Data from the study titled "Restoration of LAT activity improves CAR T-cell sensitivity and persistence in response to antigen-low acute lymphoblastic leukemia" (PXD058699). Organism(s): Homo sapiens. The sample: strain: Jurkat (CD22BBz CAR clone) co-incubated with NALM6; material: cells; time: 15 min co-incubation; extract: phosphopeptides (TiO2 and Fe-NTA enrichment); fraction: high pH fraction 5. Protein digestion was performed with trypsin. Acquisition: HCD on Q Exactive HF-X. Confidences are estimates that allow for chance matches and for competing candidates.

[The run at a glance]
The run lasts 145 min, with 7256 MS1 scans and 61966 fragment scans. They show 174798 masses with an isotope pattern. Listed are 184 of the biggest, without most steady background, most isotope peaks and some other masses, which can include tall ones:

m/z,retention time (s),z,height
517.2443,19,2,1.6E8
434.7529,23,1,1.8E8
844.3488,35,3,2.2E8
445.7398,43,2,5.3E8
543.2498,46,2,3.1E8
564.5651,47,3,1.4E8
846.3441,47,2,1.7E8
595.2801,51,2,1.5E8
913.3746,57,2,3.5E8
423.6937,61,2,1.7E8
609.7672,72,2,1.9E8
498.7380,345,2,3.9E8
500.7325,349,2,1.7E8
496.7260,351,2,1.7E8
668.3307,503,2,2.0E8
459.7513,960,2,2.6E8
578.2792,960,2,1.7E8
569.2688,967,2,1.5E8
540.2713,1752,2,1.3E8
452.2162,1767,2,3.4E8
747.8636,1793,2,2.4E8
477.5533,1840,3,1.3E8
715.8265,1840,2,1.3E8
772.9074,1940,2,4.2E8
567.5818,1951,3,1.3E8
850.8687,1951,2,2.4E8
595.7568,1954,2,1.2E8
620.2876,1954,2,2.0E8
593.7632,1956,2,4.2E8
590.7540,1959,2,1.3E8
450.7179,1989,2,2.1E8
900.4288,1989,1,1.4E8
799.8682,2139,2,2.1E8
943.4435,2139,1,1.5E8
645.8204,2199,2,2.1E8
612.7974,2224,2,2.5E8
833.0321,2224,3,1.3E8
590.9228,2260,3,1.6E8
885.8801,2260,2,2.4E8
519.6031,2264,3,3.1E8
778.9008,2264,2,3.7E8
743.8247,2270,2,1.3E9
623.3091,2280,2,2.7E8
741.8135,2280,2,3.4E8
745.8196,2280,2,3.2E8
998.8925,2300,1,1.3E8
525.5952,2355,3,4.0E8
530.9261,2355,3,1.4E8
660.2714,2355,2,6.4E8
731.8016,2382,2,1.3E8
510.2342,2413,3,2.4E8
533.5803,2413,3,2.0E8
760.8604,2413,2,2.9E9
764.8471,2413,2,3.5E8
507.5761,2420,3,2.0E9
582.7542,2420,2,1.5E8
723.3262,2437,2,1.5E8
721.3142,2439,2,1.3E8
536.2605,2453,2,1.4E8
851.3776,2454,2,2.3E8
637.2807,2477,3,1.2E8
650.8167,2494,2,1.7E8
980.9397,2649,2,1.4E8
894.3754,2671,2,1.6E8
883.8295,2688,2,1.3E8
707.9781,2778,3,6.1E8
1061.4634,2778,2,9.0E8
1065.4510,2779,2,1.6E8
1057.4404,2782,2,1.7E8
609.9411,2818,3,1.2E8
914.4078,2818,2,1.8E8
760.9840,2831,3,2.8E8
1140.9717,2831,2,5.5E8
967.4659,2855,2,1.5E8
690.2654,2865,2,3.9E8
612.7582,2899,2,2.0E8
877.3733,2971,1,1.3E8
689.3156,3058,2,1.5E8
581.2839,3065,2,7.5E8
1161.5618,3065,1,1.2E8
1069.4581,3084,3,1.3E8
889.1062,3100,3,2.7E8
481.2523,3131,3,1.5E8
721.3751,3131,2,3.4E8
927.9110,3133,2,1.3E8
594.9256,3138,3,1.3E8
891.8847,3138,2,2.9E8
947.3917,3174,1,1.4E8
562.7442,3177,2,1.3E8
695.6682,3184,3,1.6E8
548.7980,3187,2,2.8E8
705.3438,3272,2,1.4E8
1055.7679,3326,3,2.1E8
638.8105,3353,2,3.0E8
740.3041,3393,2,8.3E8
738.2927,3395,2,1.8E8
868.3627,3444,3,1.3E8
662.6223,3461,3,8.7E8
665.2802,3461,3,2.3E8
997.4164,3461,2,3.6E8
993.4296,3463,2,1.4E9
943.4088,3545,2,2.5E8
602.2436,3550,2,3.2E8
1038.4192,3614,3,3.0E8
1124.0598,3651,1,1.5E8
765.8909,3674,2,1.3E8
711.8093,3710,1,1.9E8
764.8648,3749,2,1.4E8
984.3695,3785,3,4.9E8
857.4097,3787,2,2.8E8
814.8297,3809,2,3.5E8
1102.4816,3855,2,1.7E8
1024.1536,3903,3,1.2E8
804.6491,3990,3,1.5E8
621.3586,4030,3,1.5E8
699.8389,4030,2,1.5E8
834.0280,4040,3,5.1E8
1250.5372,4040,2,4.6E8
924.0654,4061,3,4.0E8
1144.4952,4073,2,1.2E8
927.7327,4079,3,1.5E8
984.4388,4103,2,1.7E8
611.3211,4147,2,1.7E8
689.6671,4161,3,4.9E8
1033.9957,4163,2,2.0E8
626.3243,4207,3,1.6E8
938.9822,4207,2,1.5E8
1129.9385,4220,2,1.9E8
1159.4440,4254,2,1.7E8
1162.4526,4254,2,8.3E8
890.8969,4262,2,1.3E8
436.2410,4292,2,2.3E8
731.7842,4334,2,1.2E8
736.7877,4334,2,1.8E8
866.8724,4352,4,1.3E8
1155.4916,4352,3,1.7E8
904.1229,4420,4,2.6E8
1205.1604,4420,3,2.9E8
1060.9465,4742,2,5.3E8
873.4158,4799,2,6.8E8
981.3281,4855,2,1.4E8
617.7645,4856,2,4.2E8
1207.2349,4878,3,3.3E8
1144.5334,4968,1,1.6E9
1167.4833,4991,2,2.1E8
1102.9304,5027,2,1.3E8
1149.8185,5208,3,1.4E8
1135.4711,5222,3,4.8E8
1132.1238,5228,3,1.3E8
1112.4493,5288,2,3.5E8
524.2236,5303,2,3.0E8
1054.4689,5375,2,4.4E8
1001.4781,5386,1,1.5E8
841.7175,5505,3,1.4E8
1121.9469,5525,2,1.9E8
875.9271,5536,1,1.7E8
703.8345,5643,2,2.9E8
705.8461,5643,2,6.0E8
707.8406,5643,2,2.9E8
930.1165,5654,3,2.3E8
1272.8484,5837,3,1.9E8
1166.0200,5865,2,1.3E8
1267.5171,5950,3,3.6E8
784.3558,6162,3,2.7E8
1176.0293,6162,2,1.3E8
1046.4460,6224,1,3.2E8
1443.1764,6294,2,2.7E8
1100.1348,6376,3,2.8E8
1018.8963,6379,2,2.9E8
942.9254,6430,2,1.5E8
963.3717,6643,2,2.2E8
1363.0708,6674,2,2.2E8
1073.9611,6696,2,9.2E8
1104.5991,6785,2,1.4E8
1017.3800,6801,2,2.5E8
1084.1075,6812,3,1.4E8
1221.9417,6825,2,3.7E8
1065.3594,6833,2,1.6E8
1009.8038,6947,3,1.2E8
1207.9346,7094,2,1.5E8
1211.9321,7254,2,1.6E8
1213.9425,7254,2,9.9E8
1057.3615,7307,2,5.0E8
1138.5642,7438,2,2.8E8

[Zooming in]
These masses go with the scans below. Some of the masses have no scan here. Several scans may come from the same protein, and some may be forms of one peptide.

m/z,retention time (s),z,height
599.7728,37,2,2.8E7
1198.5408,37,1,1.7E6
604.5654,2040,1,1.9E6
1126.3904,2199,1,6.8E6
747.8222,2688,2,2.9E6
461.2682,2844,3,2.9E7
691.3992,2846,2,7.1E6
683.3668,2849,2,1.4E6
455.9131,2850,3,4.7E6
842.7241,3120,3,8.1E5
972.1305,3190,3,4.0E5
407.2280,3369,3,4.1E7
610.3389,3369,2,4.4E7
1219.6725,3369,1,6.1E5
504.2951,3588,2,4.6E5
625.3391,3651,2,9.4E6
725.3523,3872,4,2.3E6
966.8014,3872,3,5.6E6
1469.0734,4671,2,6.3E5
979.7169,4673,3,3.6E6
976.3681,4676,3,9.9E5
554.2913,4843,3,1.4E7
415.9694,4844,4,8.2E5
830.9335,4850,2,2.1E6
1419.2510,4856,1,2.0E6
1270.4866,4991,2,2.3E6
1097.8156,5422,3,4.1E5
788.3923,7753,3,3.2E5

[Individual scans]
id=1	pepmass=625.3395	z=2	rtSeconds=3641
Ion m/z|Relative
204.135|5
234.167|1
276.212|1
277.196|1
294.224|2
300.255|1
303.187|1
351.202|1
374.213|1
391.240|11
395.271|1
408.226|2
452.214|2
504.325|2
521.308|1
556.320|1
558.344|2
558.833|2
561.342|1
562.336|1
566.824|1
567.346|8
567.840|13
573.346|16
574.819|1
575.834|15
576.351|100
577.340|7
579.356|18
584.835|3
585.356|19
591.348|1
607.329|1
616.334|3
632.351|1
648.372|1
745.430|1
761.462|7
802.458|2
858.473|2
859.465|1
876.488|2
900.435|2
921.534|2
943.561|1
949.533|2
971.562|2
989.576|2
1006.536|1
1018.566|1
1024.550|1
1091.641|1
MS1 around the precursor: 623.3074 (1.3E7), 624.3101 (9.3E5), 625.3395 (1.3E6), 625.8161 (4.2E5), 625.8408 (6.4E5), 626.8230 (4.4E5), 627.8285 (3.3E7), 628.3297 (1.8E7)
Putative IDs:
- R(+6.02)IDIS(+79.97)PSTLR(+6.02) (99%)
Fragment matches:
b2	276.212
y2-NH3	277.196
y2	294.224
b3-NH3	374.213
b3	391.240
y3	395.271
b4	504.325
y5-H2O	561.342
b5-H3PO4	573.346
prec-H3PO4++	576.351
y5	579.356
prec-H2O++	616.334
y6-H3PO4	648.372
y7-H3PO4	761.462
b8-H3PO4	858.473
y8-H3PO4	876.488
b9-H3PO4	971.562
y9-H3PO4	989.576

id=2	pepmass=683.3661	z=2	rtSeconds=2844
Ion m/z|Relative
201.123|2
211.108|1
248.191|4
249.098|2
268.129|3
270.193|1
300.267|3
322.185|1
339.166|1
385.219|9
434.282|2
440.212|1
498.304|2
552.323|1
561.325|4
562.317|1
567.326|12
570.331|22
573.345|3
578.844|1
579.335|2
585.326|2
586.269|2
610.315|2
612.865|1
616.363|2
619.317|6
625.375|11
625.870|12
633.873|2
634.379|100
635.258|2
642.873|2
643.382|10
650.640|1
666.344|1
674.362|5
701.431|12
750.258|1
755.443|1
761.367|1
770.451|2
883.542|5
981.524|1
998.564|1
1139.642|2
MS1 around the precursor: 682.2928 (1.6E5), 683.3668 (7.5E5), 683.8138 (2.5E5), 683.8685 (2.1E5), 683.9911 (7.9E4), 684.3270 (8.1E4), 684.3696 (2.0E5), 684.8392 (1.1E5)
Putative IDs:
- RIDIS(+79.97)PSTLRK (98%)
Fragment matches:
b2	270.193
b3	385.219
b4	498.304
b10-H3PO4++	561.325
b5-H3PO4	567.326
b10++	610.315
prec-H3PO4++	634.379
prec-H2O++	674.362
y6	701.431
y7-H3PO4	770.451
y8-H3PO4	883.542
y9-H3PO4	998.564

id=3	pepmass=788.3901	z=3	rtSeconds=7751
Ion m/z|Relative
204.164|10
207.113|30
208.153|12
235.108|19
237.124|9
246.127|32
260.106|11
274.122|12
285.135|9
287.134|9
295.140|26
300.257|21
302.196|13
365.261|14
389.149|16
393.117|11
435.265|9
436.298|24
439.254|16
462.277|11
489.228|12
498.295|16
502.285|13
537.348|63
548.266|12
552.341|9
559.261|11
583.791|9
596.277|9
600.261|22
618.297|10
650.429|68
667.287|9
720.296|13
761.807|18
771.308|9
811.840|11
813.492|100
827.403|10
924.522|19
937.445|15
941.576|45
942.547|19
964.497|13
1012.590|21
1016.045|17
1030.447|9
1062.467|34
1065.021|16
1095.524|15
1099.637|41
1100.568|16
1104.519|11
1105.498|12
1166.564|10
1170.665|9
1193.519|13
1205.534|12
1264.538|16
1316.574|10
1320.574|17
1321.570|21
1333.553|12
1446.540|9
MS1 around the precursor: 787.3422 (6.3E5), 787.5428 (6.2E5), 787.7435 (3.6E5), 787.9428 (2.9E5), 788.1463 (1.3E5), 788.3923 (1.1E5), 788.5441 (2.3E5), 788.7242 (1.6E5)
Putative IDs:
- YAGALR(+6.02)AS(+79.97)GEMASAQYITAALR(+6.02) (99%)
Fragment matches:
a2	207.113
b2	235.108
b3-H2O	274.122
internal SAQ	287.134
y3	365.261
internal GEMA	389.149
y4	436.298
y8-H2O++	462.277
y5	537.348
b11-H3PO4++	548.266
b12-H3PO4++	583.791
y6	650.429
b13-H2O++	667.287
y7	813.492
y8-NH3	924.522
b10-H3PO4	964.497
y9	1012.590
y20-H3PO4++	1016.045
b10	1062.467
y20++	1065.021
b11-H3PO4	1095.524
y10	1099.637
y21++	1100.568
b12-H3PO4	1166.564
y11	1170.665
b11	1193.519
b12	1264.538
b13-H2O	1333.553

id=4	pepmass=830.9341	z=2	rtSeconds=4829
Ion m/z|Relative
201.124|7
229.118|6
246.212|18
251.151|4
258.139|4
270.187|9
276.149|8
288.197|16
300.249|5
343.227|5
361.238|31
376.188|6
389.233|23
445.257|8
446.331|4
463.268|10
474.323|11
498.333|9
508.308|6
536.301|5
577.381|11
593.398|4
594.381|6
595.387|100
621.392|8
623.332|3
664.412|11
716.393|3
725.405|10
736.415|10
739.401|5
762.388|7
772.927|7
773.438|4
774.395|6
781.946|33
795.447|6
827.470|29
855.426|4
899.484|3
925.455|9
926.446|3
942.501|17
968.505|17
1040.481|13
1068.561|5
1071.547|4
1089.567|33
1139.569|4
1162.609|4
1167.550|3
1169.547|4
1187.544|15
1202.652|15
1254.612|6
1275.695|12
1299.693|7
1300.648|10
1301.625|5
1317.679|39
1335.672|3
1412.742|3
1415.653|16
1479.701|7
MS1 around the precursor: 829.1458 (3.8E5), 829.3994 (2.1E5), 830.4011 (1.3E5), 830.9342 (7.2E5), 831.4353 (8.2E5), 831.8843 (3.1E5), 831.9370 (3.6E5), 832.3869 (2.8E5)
Putative IDs:
- LK(+4.03)DLFDYS(+79.97)PPLHK(+4.03) (99%)
Fragment matches:
internal DL-CO	201.124
internal DL	229.118
b2	246.212
internal LH	251.151
y2-H2O	270.187
y2	288.197
b3-H2O	343.227
b3	361.238
internal DLF	376.188
internal PPLH	445.257
a4	446.331
b4	474.323
y4	498.333
internal K(+4.03)DLF	508.308
a5	593.398
y5	595.387
b5	621.392
y6-H3PO4	664.412
y12-H3PO4++	725.405
b6	736.415
y6	762.388
y12++	774.395
prec-H3PO4++	781.946
y7-H3PO4	827.470
b7	899.484
y7	925.455
y8-H3PO4	942.501
b8-H3PO4	968.505
y8	1040.481
y9-H3PO4	1089.567
b10-H3PO4	1162.609
y9-H2O	1169.547
y9	1187.544
y10-H3PO4	1202.652
b11-H3PO4	1275.695
y10	1300.648
y11-H3PO4	1317.679
b12-H3PO4	1412.742
y11	1415.653

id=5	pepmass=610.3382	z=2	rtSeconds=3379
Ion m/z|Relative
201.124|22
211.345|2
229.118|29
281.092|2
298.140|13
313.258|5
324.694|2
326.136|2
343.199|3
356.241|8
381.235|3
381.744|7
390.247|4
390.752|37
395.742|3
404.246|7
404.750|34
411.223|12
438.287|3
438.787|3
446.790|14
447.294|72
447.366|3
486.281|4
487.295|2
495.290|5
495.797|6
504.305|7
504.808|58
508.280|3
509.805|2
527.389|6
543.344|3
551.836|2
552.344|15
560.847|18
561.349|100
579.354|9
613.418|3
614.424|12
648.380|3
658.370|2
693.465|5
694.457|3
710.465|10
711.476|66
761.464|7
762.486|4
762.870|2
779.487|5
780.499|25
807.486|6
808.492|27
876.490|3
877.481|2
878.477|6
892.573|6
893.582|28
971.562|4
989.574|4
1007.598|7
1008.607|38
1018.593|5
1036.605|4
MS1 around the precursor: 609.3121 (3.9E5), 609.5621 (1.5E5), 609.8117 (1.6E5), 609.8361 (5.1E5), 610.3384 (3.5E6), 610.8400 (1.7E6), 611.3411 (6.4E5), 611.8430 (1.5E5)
Putative IDs:
- IDIS(+79.97)PSTLR(+6.02)K(+4.03) (99%)
Fragment matches:
a2	201.124
b2	229.118
internal IS(+79.97)	281.092
y2	313.258
y6++	356.241
y7-H3PO4++	390.752
b4-H3PO4	411.223
y8-H3PO4++	447.294
b9-H3PO4++	486.281
y9-H3PO4++	504.808
b5-H3PO4	508.280
y4	527.389
prec-H3PO4++	561.349
y5	614.424
y6-H2O	693.465
y6-NH3	694.457
y6	711.476
y7-H3PO4	780.499
y7	878.477
y8-H3PO4	893.582
b9-H3PO4	971.562
y9-H3PO4	1008.607

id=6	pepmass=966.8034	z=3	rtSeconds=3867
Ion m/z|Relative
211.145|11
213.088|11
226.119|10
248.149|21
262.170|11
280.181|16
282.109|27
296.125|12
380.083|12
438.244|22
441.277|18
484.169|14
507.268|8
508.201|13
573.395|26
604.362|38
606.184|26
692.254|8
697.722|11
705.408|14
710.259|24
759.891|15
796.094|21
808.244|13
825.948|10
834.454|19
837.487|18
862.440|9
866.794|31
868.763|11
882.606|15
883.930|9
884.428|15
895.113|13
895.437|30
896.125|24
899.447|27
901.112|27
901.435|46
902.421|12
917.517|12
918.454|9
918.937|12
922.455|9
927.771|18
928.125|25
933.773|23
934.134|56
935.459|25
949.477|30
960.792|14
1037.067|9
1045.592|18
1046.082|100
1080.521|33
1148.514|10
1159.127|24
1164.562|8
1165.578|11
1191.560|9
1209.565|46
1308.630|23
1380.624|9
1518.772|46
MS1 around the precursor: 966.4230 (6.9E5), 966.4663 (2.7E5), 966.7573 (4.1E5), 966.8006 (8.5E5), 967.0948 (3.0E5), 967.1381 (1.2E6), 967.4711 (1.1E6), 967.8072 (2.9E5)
Putative IDs:
- DS(+79.97)PDSPEPPNK(+4.03)K(+4.03)PLVEMDETPQVEK(+4.03) (55%)
- DSPDS(+79.97)PEPPNK(+4.03)K(+4.03)PLVEMDETPQVEK(+4.03) (45%)
Fragment matches (best match):
internal PL	211.145
internal PD	213.088
internal PQ	226.119
y2-H2O	262.170
y2	280.181
b3-H3PO4	282.109
b3	380.083
internal PPNK(+4.03)	441.277
b5-H3PO4	484.169
internal PPNK(+4.03)K(+4.03)	573.395
y5	604.362
y6	705.408
b7-H3PO4	710.259
y13++	759.891
b7	808.244
y14++	825.948
y7	834.454
b16-NH3++	901.435
prec-H3PO4+++	934.134
y8	949.477
prec-H2O+++	960.792
y18-H2O++	1037.067
y18++	1046.082
y9	1080.521
y20++	1159.127
y10-H2O	1191.560
y10	1209.565
y11	1308.630
b12	1380.624
y13	1518.772

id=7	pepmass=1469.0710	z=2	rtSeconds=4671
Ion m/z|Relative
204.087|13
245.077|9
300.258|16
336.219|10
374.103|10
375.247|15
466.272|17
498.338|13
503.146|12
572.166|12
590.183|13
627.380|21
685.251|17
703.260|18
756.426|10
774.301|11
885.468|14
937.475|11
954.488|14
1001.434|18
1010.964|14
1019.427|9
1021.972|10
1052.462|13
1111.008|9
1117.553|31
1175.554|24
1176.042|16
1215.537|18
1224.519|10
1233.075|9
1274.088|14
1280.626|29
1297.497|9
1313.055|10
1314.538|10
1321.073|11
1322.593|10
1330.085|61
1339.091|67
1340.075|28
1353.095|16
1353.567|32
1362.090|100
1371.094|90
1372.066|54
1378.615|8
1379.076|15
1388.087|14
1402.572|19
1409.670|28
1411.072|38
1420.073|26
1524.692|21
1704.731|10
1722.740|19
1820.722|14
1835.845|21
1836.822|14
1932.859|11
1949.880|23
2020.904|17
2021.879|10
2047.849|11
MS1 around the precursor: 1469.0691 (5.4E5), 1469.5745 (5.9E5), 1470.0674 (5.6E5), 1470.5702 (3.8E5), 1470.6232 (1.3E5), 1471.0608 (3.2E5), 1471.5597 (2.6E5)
Putative IDs:
- EM(+15.99)DESLANLS(+79.97)EDEYYS(+79.97)EEER(+6.02)NAK(+4.03) (98%)
Fragment matches:
y3	336.219
b3-H2O	374.103
y4	498.338
b4-H2O	503.146
b5-H2O	590.183
y5	627.380
b6-H2O	703.260
y6	756.426
b7-H2O	774.301
y7	885.468
y8-H3PO4	954.488
b9-H2O	1001.434
b9	1019.427
y8	1052.462
y9-H3PO4	1117.553
y9	1215.537
y20-H3PO4++	1224.519
y10-H3PO4	1280.626
y10	1378.615
y11-H3PO4	1409.670
prec-H3PO4++	1420.073
y12-H3PO4	1524.692
y14-H3PO4	1820.722
y16-H3PO4	2047.849

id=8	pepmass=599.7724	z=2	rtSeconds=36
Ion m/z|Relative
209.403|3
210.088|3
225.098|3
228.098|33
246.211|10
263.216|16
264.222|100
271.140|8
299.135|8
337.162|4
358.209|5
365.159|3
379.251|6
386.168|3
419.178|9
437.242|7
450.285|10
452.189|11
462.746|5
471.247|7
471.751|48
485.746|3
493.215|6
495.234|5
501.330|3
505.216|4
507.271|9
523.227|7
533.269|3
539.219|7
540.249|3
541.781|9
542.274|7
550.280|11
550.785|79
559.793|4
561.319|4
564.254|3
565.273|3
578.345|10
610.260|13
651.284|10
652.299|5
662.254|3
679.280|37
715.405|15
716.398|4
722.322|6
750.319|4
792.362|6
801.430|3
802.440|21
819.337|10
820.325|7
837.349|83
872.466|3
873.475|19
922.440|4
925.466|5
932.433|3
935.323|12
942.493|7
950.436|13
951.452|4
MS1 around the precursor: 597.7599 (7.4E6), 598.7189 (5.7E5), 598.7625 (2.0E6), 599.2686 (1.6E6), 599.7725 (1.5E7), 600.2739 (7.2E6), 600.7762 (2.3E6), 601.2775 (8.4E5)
Putative IDs:
- SAS(+79.97)ASHQADIK(+4.03) (99%)
Fragment matches:
internal SH	225.098
b3-H3PO4	228.098
y2-H2O	246.211
y2	264.222
b4-H3PO4	299.135
internal HQA	337.162
y6++	358.209
y3	379.251
b5-H3PO4	386.168
b9-H3PO4++	419.178
y8++	437.242
y4	450.285
internal HQAD	452.189
y9-H3PO4++	471.751
y10-H3PO4++	507.271
b6-H3PO4	523.227
prec-H3PO4++	550.785
y5-NH3	561.319
y5	578.345
b7-H3PO4	651.284
y6	715.405
b8-H3PO4	722.322
y7	802.440
b9-H3PO4	837.349
y8	873.475
b9	935.323
y9-H3PO4	942.493
b10-H3PO4	950.436

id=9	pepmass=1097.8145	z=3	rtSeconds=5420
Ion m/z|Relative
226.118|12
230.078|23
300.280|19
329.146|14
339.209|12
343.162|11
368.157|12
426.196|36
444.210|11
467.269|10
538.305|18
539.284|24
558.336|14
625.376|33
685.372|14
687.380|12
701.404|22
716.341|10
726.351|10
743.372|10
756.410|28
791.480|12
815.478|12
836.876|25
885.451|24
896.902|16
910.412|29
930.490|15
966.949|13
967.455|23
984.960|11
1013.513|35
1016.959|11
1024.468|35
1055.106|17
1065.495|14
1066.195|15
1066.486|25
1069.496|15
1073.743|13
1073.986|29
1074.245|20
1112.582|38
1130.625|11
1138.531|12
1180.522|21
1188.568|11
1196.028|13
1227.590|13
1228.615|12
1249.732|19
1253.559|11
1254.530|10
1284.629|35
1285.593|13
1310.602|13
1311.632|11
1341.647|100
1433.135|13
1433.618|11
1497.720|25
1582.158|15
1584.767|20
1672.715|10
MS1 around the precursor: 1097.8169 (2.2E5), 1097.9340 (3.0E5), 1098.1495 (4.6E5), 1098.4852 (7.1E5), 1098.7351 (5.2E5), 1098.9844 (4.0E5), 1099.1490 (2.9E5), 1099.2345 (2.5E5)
Putative IDs:
- STSAGST(+79.97)PTHC(+57.02)PQDSLSGVGGDVQEAFAQGTR(+6.02) (25%)
- S(+79.97)TSAGSTPTHC(+57.02)PQDSLSGVGGDVQEAFAQGTR(+6.02) (25%)
- STS(+79.97)AGSTPTHC(+57.02)PQDSLSGVGGDVQEAFAQGTR(+6.02) (20%)
- ST(+79.97)SAGSTPTHC(+57.02)PQDSLSGVGGDVQEAFAQGTR(+6.02) (10%)
- anything else (20%)
Fragment matches (best match):
internal GGD	230.078
b4-H2O	329.146
y3	339.209
internal DVQ	343.162
internal QDSL	444.210
y4	467.269
y5	538.305
y6	685.372
y7	756.410
y8	885.451
y9	1013.513
y10	1112.582
y11	1227.590
y24-NH3++	1253.559
y12	1284.629
y25++	1310.602
y13	1341.647
y15	1497.720
y16	1584.767

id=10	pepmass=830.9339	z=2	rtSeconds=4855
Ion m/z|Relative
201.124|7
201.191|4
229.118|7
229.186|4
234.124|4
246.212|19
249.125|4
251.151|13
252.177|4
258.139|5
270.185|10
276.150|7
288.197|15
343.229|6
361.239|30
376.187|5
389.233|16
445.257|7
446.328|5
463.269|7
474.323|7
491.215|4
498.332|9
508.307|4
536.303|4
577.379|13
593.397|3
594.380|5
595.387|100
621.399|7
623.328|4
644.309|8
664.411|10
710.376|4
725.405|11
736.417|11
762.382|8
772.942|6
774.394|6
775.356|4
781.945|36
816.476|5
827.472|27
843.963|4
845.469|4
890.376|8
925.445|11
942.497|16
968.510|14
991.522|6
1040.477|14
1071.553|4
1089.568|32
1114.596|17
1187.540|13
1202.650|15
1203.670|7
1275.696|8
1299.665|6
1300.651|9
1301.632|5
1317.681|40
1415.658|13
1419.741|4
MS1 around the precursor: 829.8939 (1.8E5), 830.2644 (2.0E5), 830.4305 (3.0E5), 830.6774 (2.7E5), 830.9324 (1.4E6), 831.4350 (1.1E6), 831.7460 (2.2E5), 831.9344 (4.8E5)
The same precursor as scan 4 and at about the same time. The peaks in common include scan 4's y4, y5, y6, y7, y8, y9, y11 and y12++.
Putative IDs:
- LK(+4.03)DLFDYS(+79.97)PPLHK(+4.03) (99%)
Fragment matches:
internal DL-CO	201.124
internal DL	229.118
b2-NH3	229.186
b2	246.212
internal LH	251.151
y2-H2O	270.185
y2	288.197
b3-H2O	343.229
b3	361.239
internal DLF	376.187
internal PPLH	445.257
a4	446.328
b4	474.323
internal DLFD	491.215
y4	498.332
internal K(+4.03)DLF	508.307
a5	593.397
y5	595.387
b5	621.399
y6-H3PO4	664.411
y12-H3PO4++	725.405
b6	736.417
y6	762.382
y12++	774.394
prec-H3PO4++	781.945
y7-H3PO4	827.472
y7	925.445
y8-H3PO4	942.497
b8-H3PO4	968.510
y8	1040.477
y9-H3PO4	1089.568
y9	1187.540
y10-H3PO4	1202.650
b11-H3PO4	1275.696
y11-H3PO4	1317.681
y11	1415.658

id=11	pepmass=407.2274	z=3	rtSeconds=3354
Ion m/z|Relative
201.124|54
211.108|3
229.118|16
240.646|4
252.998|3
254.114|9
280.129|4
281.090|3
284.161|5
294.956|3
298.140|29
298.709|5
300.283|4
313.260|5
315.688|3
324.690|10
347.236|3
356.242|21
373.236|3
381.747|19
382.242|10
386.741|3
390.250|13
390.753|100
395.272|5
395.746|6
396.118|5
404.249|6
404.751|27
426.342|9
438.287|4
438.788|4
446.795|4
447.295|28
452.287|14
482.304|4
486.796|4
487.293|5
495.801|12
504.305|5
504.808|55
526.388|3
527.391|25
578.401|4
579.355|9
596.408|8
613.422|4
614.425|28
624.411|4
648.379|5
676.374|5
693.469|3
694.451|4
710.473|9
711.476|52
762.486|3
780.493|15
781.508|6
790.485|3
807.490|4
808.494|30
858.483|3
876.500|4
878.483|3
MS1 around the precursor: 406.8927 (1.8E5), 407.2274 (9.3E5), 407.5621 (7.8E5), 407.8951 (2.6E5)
The same neutral mass as scan 5, at another charge and at about the same time. Shared peaks include scan 5's b2, y2, y4, y5, y6, y6++ and y7.
Putative IDs:
- IDIS(+79.97)PSTLR(+6.02)K(+4.03) (99%)
Fragment matches:
a2	201.124
b2-H2O	211.108
b2	229.118
internal IS(+79.97)	281.090
y5-H2O++	298.709
y2	313.260
y6-H2O++	347.236
y6++	356.242
y7-H3PO4++	390.753
internal DIS(+79.97)	396.118
y3	426.342
y8-H3PO4++	447.295
y9-H3PO4++	504.808
y4	527.391
y5-H2O	596.408
y5	614.425
y6-H2O	693.469
y6-NH3	694.451
y6	711.476
y7-H3PO4	780.493
y7	878.483

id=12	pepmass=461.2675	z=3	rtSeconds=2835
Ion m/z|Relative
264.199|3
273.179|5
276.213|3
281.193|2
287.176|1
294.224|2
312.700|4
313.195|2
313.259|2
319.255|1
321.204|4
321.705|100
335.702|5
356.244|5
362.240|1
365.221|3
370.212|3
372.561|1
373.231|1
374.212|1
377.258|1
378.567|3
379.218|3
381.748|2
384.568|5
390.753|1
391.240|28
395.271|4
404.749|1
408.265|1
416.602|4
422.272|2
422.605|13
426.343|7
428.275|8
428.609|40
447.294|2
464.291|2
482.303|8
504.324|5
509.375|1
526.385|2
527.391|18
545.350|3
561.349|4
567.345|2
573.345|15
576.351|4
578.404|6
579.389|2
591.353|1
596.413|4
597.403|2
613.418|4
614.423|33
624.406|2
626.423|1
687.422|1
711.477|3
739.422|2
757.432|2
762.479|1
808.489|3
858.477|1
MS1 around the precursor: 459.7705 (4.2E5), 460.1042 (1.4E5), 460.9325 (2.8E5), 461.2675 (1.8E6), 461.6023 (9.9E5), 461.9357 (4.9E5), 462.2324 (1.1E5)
Against scan 5, this peptide measures about 162.12 Da heavier. The peaks in common include scan 5's y2, y4, y5, y6 and y6++. Moved by the same mass: scan 5's b2 to 391.240 (b3 here).
Putative IDs:
- R(+6.02)IDIS(+79.97)PSTLR(+6.02)K(+4.03) (99%)
Fragment matches:
y4++	264.199
b2	276.213
b5-H3PO4++	287.176
y2	313.259
b6-H3PO4++	335.702
y6++	356.244
b3-H2O	373.231
b3-NH3	374.212
internal TLR(+6.02)	377.258
b7-H3PO4++	379.218
y7-H3PO4++	390.753
b3	391.240
y3	426.343
prec-H3PO4+++	428.609
y8-H3PO4++	447.294
internal STLR(+6.02)	464.291
b4	504.324
y4	527.391
y10-H3PO4++	561.349
b10-H3PO4++	567.345
b5-H3PO4	573.345
y5-H2O	596.413
y5	614.423
y6	711.477
b7-H3PO4	757.432
b8-H3PO4	858.477

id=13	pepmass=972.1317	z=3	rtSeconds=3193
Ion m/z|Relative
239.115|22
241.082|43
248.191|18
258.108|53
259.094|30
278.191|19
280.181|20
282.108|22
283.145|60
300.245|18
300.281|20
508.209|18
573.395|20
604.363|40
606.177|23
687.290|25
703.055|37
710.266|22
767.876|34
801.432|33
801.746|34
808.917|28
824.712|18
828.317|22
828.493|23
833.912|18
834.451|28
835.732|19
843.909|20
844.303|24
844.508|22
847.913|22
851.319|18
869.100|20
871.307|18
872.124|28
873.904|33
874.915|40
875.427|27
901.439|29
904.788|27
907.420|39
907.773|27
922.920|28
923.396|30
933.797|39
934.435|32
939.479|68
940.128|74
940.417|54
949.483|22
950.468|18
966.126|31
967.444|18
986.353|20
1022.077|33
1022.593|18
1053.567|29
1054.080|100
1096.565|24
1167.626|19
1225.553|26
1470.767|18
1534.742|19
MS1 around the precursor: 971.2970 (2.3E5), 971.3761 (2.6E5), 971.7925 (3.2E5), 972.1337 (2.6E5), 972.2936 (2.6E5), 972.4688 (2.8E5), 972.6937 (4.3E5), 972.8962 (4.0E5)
Putative IDs:
- DSPDS(+79.97)PEPPNK(+4.03)K(+4.03)PLVEM(+15.99)DETPQVEK(+4.03) (55%)
- DS(+79.97)PDSPEPPNK(+4.03)K(+4.03)PLVEM(+15.99)DETPQVEK(+4.03) (35%)
Fragment matches (best match):
y2	280.181
b3-H2O	282.108
internal PPNK(+4.03)K(+4.03)	573.395
y5	604.363
b7-H3PO4	710.266
y13++	767.876
y7	834.451
b16-NH3++	901.439
y24+++	933.797
prec-H3PO4+++	939.479
y8	949.483
prec-H2O+++	966.126
y18-CH4SO++	1022.077
y18++	1054.080
y10	1225.553
y13-CH4SO	1470.767
y13	1534.742

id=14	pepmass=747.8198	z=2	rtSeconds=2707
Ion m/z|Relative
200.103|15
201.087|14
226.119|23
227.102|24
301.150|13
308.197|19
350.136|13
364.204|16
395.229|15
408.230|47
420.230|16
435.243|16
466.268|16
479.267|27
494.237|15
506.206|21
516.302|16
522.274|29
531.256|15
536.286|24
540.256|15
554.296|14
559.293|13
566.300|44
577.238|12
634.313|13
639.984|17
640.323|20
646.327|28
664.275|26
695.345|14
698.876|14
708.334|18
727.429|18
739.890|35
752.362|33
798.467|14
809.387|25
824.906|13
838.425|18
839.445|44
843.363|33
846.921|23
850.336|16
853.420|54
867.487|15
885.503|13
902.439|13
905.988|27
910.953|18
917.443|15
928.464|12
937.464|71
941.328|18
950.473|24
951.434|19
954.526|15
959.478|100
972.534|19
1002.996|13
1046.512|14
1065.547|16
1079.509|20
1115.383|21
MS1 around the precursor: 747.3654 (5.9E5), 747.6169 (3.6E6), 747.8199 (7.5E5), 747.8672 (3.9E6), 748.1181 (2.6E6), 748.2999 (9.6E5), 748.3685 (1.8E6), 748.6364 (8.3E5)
Putative IDs: unassigned

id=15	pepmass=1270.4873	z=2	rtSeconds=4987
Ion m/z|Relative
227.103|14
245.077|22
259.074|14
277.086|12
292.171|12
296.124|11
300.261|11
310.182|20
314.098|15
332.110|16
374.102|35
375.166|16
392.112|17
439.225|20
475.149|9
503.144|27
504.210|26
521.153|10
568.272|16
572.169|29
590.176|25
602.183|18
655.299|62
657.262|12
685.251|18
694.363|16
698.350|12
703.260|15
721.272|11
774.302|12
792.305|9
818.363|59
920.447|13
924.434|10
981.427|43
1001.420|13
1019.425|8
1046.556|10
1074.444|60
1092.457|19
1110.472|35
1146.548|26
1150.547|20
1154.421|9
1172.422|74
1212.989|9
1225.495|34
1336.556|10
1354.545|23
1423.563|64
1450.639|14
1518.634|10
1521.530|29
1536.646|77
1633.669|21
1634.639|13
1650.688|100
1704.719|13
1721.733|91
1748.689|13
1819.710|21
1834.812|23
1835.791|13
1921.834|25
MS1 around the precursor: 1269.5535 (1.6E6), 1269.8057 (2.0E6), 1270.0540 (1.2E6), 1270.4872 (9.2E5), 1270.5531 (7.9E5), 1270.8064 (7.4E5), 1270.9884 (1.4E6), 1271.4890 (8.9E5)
Compared with scan 7, this peptide measures about 397.17 Da lighter. Shared peaks include that scan's b9. Shifted by that mass: that scan's y8 to 655.299 (y5 here), y9 to 818.363 (y6 here), y10 to 981.427 (y7 here).
Putative IDs:
- EM(+15.99)DESLANLS(+79.97)EDEYYSEEER(+6.02) (99%)
Fragment matches:
internal DE	245.077
b2-H2O	259.074
b2	277.086
y2-H2O	292.171
y2	310.182
internal DES-H2O	314.098
internal DES	332.110
b3-H2O	374.102
b3	392.112
y3	439.225
b4-H2O	503.144
b4	521.153
y4	568.272
b5-H2O	590.176
y5	655.299
b6-H2O	703.260
b6	721.272
b7-H2O	774.302
b7	792.305
y6	818.363
y7	981.427
b9-H2O	1001.420
b9	1019.425
y8-H2O	1092.457
y8	1110.472
y9	1225.495
y10	1354.545
y11-H3PO4	1423.563
y11	1521.530
y12-H3PO4	1536.646
y12	1634.639
y13-H3PO4	1650.688
y14-H3PO4	1721.733
y13	1748.689
y14	1819.710
y15-H3PO4	1834.812
y16-H3PO4	1921.834

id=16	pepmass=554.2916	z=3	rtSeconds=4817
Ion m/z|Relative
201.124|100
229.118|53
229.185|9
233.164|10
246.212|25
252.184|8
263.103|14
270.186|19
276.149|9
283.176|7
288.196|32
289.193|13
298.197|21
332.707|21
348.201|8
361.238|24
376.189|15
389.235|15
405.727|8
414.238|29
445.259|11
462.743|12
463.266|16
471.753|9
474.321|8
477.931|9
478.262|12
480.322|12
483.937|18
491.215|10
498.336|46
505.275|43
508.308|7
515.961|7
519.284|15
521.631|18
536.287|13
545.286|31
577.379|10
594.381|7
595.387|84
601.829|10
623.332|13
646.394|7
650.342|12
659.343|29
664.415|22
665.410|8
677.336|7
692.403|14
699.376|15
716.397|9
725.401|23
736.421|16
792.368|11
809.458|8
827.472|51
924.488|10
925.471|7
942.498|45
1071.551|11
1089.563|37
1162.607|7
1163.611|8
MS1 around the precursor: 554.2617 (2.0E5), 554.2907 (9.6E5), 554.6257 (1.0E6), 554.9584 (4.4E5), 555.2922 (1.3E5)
Same neutral mass as scan 10, at another charge. Recurring here: scan 10's b2, b3, b4, b6, y2, y4 and y5.
Putative IDs:
- LK(+4.03)DLFDYS(+79.97)PPLHK(+4.03) (99%)
Fragment matches:
internal DL-CO	201.124
internal DL	229.118
b2-NH3	229.185
b2	246.212
internal FD	263.103
y2-H2O	270.186
y2	288.196
y5++	298.197
y6-H3PO4++	332.707
internal PLH	348.201
b3	361.238
internal DLF	376.189
y7-H3PO4++	414.238
internal PPLH	445.259
y8-H3PO4++	471.753
b4	474.321
y4-H2O	480.322
internal DLFD	491.215
y4	498.336
internal K(+4.03)DLF	508.308
prec-H3PO4+++	521.631
y9-H3PO4++	545.286
y5	595.387
y10-H3PO4++	601.829
y11-H3PO4++	659.343
y6-H3PO4	664.415
y12-H3PO4++	725.401
b6	736.421
y7-H3PO4	827.472
y8-H3PO4	942.498
y9-H3PO4	1089.563
b10-H3PO4	1162.607
b10-H3PO4 isotope	1163.611

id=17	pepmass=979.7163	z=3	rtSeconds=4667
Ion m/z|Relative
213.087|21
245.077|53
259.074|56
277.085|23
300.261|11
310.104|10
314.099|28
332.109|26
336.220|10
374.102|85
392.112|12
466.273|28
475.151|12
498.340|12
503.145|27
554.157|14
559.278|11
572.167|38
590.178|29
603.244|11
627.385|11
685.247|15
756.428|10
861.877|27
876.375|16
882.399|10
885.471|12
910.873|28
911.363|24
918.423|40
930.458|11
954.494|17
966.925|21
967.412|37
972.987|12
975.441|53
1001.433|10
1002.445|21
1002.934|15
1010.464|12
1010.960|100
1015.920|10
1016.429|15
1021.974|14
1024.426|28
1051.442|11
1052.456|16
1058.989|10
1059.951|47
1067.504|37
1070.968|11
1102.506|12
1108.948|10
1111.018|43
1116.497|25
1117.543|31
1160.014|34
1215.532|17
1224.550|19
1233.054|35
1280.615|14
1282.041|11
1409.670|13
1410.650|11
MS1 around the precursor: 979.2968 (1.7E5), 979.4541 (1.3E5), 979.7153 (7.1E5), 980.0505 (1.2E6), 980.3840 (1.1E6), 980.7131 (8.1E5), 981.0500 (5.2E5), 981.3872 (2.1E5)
Same neutral mass as scan 7, at another charge and at about the same time. Shared peaks include that scan's y3, y4, y5, y6, y7, y8 and y9.
Putative IDs:
- EM(+15.99)DESLANLS(+79.97)EDEYYS(+79.97)EEER(+6.02)NAK(+4.03) (99%)
Fragment matches:
b2-CH4SO	213.087
internal DE	245.077
b2-H2O	259.074
b2	277.085
internal DES-H2O	314.099
internal DES	332.109
y3	336.220
b3-H2O	374.102
b3	392.112
y4	498.340
b4-H2O	503.145
y9-H3PO4++	559.278
b5-H2O	590.178
y5	627.385
y6	756.428
y7	885.471
y14-H3PO4++	910.873
y8-H3PO4	954.494
y15-H3PO4++	967.412
b9-H2O	1001.433
y16-H3PO4++	1024.426
y8	1052.456
y17-H3PO4++	1059.951
y17++	1108.948
y18-H3PO4++	1116.497
y9-H3PO4	1117.543
y19-H3PO4++	1160.014
y9	1215.532
y10-H3PO4	1280.615
y21-H3PO4++	1282.041
y11-H3PO4	1409.670

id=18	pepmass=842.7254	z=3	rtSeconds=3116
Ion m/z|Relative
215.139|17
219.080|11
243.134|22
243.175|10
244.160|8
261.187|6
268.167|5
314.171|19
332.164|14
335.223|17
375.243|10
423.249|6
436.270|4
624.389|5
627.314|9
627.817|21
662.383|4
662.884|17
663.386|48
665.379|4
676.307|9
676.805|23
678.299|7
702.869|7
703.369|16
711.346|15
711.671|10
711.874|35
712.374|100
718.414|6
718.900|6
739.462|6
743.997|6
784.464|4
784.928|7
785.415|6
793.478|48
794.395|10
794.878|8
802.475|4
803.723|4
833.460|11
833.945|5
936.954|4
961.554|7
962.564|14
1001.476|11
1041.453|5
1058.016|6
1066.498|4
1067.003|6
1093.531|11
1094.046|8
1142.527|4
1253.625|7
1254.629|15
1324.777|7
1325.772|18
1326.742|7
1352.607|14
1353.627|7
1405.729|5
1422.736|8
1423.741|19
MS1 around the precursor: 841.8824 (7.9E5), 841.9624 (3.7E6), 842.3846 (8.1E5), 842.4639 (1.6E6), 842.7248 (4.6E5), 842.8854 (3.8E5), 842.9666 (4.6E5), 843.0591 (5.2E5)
Putative IDs:
- LEAIEDDSVK(+4.03)ETDS(+79.97)SSASAATPSK(+4.03) (25%)
- LEAIEDDSVK(+4.03)ETDSSS(+79.97)ASAATPSK(+4.03) (25%)
- LEAIEDDSVK(+4.03)ETDSS(+79.97)SASAATPSK(+4.03) (25%)
- LEAIEDDSVK(+4.03)ET(+79.97)DSSSASAATPSK(+4.03) (10%)
- anything else (15%)
Fragment matches (best match):
a2	215.139
b2	243.134
b3	314.171
y3	335.223
y4	436.270
y7	665.379
y19-H3PO4++	936.954
y20-H3PO4++	1001.476
y20-H2O++	1041.453
y21-H3PO4++	1058.016
y22-H3PO4++	1093.531
y22++	1142.527

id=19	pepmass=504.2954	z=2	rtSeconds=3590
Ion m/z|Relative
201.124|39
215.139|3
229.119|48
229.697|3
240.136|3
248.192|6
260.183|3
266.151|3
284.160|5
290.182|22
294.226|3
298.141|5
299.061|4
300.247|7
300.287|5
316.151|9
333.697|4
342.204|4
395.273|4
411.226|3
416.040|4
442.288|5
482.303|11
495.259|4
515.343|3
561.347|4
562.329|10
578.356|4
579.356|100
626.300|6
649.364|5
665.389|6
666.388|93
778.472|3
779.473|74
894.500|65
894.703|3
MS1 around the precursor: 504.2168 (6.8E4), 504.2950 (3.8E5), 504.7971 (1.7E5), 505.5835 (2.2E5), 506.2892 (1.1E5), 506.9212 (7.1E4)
Relative to scan 1, this peptide measures about 242.09 Da lighter. The peaks in common include that scan's y2, y3 and y5.
Putative IDs:
- IDISPSTLR(+6.02) (99%)
Fragment matches:
a2	201.124
internal TL	215.139
b2	229.119
y5++	290.182
y2	294.226
internal DIS-H2O	298.141
internal DIS	316.151
y6++	333.697
b3	342.204
y3	395.273
b4-H2O	411.226
y4	482.303
y5-H2O	561.347
y5-NH3	562.329
y5	579.356
y6-NH3	649.364
y6	666.388
y7	779.473
y8	894.500

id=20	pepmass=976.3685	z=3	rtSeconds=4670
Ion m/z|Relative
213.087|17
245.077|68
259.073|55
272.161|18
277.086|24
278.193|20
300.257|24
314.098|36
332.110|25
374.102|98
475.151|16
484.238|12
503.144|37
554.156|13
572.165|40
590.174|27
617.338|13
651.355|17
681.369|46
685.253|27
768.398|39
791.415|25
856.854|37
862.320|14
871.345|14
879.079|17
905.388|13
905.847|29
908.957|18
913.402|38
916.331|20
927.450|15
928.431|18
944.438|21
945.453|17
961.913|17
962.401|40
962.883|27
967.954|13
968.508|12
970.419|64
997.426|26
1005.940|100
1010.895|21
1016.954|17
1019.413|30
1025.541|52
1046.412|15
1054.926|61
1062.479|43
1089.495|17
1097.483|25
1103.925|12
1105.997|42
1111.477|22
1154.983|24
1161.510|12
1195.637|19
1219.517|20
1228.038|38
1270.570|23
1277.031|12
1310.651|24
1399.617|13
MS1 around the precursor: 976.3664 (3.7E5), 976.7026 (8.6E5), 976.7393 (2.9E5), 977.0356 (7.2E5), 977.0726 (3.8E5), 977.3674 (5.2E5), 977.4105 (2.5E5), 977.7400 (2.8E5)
Relative to scan 17, the neutral mass is about 10.04 Da lighter. The peaks in common include that scan's b2. Shifted by that mass, divided by the ion's charge: scan 17's y5 to 617.338, y17++ to 1103.925.
Putative IDs:
- EM(+15.99)DESLANLS(+79.97)EDEYYS(+79.97)EEERNAK (95%)
Fragment matches:
b2-CH4SO	213.087
b2-H2O	259.073
internal SLA	272.161
b2	277.086
internal DES-H2O	314.098
internal DES	332.110
b3-H2O	374.102
b4-H2O	503.144
b5-H2O	590.174
y5	617.338
y13-H2O++	862.320
y13++	871.345
y14-H3PO4++	905.847
y8-H3PO4	944.438
y15-H3PO4++	962.401
y16-H3PO4++	1019.413
y17-H3PO4++	1054.926
y17++	1103.925
y18-H3PO4++	1111.477
y19-H3PO4++	1154.983
y20-H3PO4++	1219.517
y10-H3PO4	1270.570
y21-H3PO4++	1277.031
y11-H3PO4	1399.617

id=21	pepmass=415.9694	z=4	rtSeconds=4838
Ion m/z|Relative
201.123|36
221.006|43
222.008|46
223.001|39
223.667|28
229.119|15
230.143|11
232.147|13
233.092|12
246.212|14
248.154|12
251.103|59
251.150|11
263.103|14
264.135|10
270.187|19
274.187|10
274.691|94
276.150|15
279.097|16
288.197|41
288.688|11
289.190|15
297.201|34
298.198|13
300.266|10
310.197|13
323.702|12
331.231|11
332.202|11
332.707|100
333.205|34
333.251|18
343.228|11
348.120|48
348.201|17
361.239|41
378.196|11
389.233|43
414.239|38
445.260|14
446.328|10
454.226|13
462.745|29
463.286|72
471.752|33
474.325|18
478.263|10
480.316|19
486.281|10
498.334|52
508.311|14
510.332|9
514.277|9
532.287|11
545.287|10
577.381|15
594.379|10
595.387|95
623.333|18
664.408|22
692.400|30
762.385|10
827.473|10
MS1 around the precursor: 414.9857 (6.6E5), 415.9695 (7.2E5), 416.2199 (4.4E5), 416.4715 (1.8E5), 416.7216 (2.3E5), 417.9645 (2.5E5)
Same neutral mass as scan 16, in a different charge state and at about the same time. Shared peaks include scan 16's b2, b3, b4, y2, y4, y5 and y5++.
Putative IDs:
- LK(+4.03)DLFDYS(+79.97)PPLHK(+4.03) (99%)
Fragment matches:
b2	246.212
y2-H2O	270.187
y2	288.197
y5++	298.198
y6-H3PO4++	332.707
b3-H2O	343.228
internal PLH	348.201
b3	361.239
y7-H3PO4++	414.239
internal PPLH	445.260
a4	446.328
y7-H2O++	454.226
y8-H3PO4++	471.752
b4	474.325
y4	498.334
internal K(+4.03)DLF	508.311
y9-H3PO4++	545.287
y5	595.387
y6-H3PO4	664.408
y6	762.385
y7-H3PO4	827.473

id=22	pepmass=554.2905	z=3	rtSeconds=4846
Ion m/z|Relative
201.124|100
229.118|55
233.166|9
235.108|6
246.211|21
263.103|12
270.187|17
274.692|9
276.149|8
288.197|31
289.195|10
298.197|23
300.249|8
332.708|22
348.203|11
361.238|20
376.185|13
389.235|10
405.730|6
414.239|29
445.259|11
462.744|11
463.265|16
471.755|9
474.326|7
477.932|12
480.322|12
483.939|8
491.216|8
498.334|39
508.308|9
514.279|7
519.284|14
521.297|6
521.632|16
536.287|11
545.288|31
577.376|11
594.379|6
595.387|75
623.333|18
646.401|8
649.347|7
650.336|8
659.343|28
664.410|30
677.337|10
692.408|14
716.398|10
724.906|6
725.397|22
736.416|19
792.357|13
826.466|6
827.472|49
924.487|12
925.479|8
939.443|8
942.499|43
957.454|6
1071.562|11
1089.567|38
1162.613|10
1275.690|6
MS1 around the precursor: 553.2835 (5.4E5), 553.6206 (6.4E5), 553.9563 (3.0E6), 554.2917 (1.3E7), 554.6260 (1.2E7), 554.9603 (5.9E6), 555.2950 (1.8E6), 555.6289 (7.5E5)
The same neutral mass as scan 21, at another charge and at about the same time. Recurring here: that scan's b2, b3, b4, y2, y4, y5 and y5++.
Putative IDs:
- LK(+4.03)DLFDYS(+79.97)PPLHK(+4.03) (99%)
Fragment matches:
internal DL-CO	201.124
internal DL	229.118
internal FD-CO	235.108
b2	246.211
internal FD	263.103
y2-H2O	270.187
y2	288.197
y5++	298.197
y6-H3PO4++	332.708
internal PLH	348.203
b3	361.238
internal DLF	376.185
y7-H3PO4++	414.239
internal PPLH	445.259
y8-H3PO4++	471.755
b4	474.326
y4-H2O	480.322
internal DLFD	491.216
y4	498.334
internal K(+4.03)DLF	508.308
prec-H3PO4+++	521.632
y9-H3PO4++	545.288
y5	595.387
y11-H3PO4++	659.343
y6-H3PO4	664.410
y12-H3PO4++	725.397
b6	736.416
y7-H3PO4	827.472
y8-H3PO4	942.499
y9-H3PO4	1089.567
b10-H3PO4	1162.613
b11-H3PO4	1275.690

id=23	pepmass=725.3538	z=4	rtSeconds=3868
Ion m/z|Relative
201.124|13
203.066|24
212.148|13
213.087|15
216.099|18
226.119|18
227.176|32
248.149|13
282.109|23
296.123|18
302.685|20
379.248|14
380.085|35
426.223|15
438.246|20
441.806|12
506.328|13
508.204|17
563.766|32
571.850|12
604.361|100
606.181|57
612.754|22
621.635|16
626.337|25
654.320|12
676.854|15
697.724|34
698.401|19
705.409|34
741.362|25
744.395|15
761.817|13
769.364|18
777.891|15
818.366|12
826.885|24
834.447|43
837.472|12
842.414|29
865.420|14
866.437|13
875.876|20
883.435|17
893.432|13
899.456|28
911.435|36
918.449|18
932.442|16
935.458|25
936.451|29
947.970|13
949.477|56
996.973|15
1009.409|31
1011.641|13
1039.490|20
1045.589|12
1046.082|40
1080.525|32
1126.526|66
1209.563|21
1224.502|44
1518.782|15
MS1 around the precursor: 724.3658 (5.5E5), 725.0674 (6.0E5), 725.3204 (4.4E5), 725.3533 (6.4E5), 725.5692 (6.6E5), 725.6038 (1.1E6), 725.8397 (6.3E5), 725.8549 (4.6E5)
Putative IDs:
- DSPDS(+79.97)PEPPNK(+4.03)K(+4.03)PLVEMDETPQVEK(+4.03) (75%)
- DS(+79.97)PDSPEPPNK(+4.03)K(+4.03)PLVEMDETPQVEK(+4.03) (15%)
Fragment matches (best match):
b2	203.066
b3-H2O	282.109
y5++	302.685
y3	379.248
internal PDS(+79.97)	380.085
y5	604.361
internal PDS(+79.97)PE	606.181
y18+++	697.724
y6	705.409
y7	834.447
y23+++	899.456
y8-NH3	932.442
y8	949.477
y18++	1046.082
y9	1080.525
y10	1209.563
y13	1518.782

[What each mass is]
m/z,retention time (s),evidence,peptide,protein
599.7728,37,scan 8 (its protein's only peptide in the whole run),SAS(+79.97)ASHQADIK(+4.03),LBR (rests on one peptide)
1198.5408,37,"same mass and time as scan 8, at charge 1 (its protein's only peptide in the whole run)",SAS(+79.97)ASHQADIK(+4.03),LBR (rests on one peptide)
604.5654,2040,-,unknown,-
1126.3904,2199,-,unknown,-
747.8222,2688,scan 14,unknown,-
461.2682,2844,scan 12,R(+6.02)IDIS(+79.97)PSTLR(+6.02)K(+4.03),BCLAF1
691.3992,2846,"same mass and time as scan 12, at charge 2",R(+6.02)IDIS(+79.97)PSTLR(+6.02)K(+4.03),BCLAF1
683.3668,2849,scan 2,RIDIS(+79.97)PSTLRK,BCLAF1
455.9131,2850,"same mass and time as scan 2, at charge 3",RIDIS(+79.97)PSTLRK,BCLAF1
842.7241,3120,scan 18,LEAIEDDSVK(+4.03)ETDS(+79.97)SSASAATPSK(+4.03) (site uncertain),USP14
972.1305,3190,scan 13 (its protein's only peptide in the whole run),DSPDS(+79.97)PEPPNK(+4.03)K(+4.03)PLVEM(+15.99)DETPQVEK(+4.03) (site uncertain),INTS13 (rests on one peptide)
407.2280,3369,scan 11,IDIS(+79.97)PSTLR(+6.02)K(+4.03),BCLAF1
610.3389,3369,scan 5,IDIS(+79.97)PSTLR(+6.02)K(+4.03),BCLAF1
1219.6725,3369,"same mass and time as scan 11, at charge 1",IDIS(+79.97)PSTLR(+6.02)K(+4.03),BCLAF1
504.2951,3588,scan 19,IDISPSTLR(+6.02),BCLAF1
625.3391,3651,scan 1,R(+6.02)IDIS(+79.97)PSTLR(+6.02),BCLAF1
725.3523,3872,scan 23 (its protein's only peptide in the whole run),DSPDS(+79.97)PEPPNK(+4.03)K(+4.03)PLVEMDETPQVEK(+4.03) (site uncertain),INTS13 (rests on one peptide)
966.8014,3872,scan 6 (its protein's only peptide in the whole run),DS(+79.97)PDSPEPPNK(+4.03)K(+4.03)PLVEMDETPQVEK(+4.03) (site uncertain),INTS13 (rests on one peptide)
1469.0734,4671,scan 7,EM(+15.99)DESLANLS(+79.97)EDEYYS(+79.97)EEER(+6.02)NAK(+4.03),KDM1A
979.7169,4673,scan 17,EM(+15.99)DESLANLS(+79.97)EDEYYS(+79.97)EEER(+6.02)NAK(+4.03),KDM1A
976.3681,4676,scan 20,EM(+15.99)DESLANLS(+79.97)EDEYYS(+79.97)EEERNAK,KDM1A
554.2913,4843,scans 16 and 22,LK(+4.03)DLFDYS(+79.97)PPLHK(+4.03),BCLAF1
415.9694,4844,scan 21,LK(+4.03)DLFDYS(+79.97)PPLHK(+4.03),BCLAF1
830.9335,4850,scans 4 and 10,LK(+4.03)DLFDYS(+79.97)PPLHK(+4.03),BCLAF1
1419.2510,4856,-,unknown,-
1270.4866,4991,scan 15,EM(+15.99)DESLANLS(+79.97)EDEYYSEEER(+6.02),KDM1A
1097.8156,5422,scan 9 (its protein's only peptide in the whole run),STSAGST(+79.97)PTHC(+57.02)PQDSLSGVGGDVQEAFAQGTR(+6.02) (only a guess),"DTNB, if the peptide is right (rests on one peptide)"
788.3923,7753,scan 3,YAGALR(+6.02)AS(+79.97)GEMASAQYITAALR(+6.02),USP14

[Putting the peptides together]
- Scans 1, 2, 4, 5, 10, 11, 12, 16, 19, 21 and 22: 5 peptides of Bcl-2-associated transcription factor 1 (BCLAF1, Q9NYF8). These scans cover residues 505-517 and 654-664 of its 920 residues.
- Scans 3 and 18: 2 peptides of Ubiquitin carboxyl-terminal hydrolase 14 (USP14, P54578). These scans cover residues 136-157 and 215-238 of its 494 residues.
- Scans 7, 15, 17 and 20: 2 peptides of Lysine-specific histone demethylase 1A (KDM1A, O60341). These scans cover residues 122-144 of its 852 residues.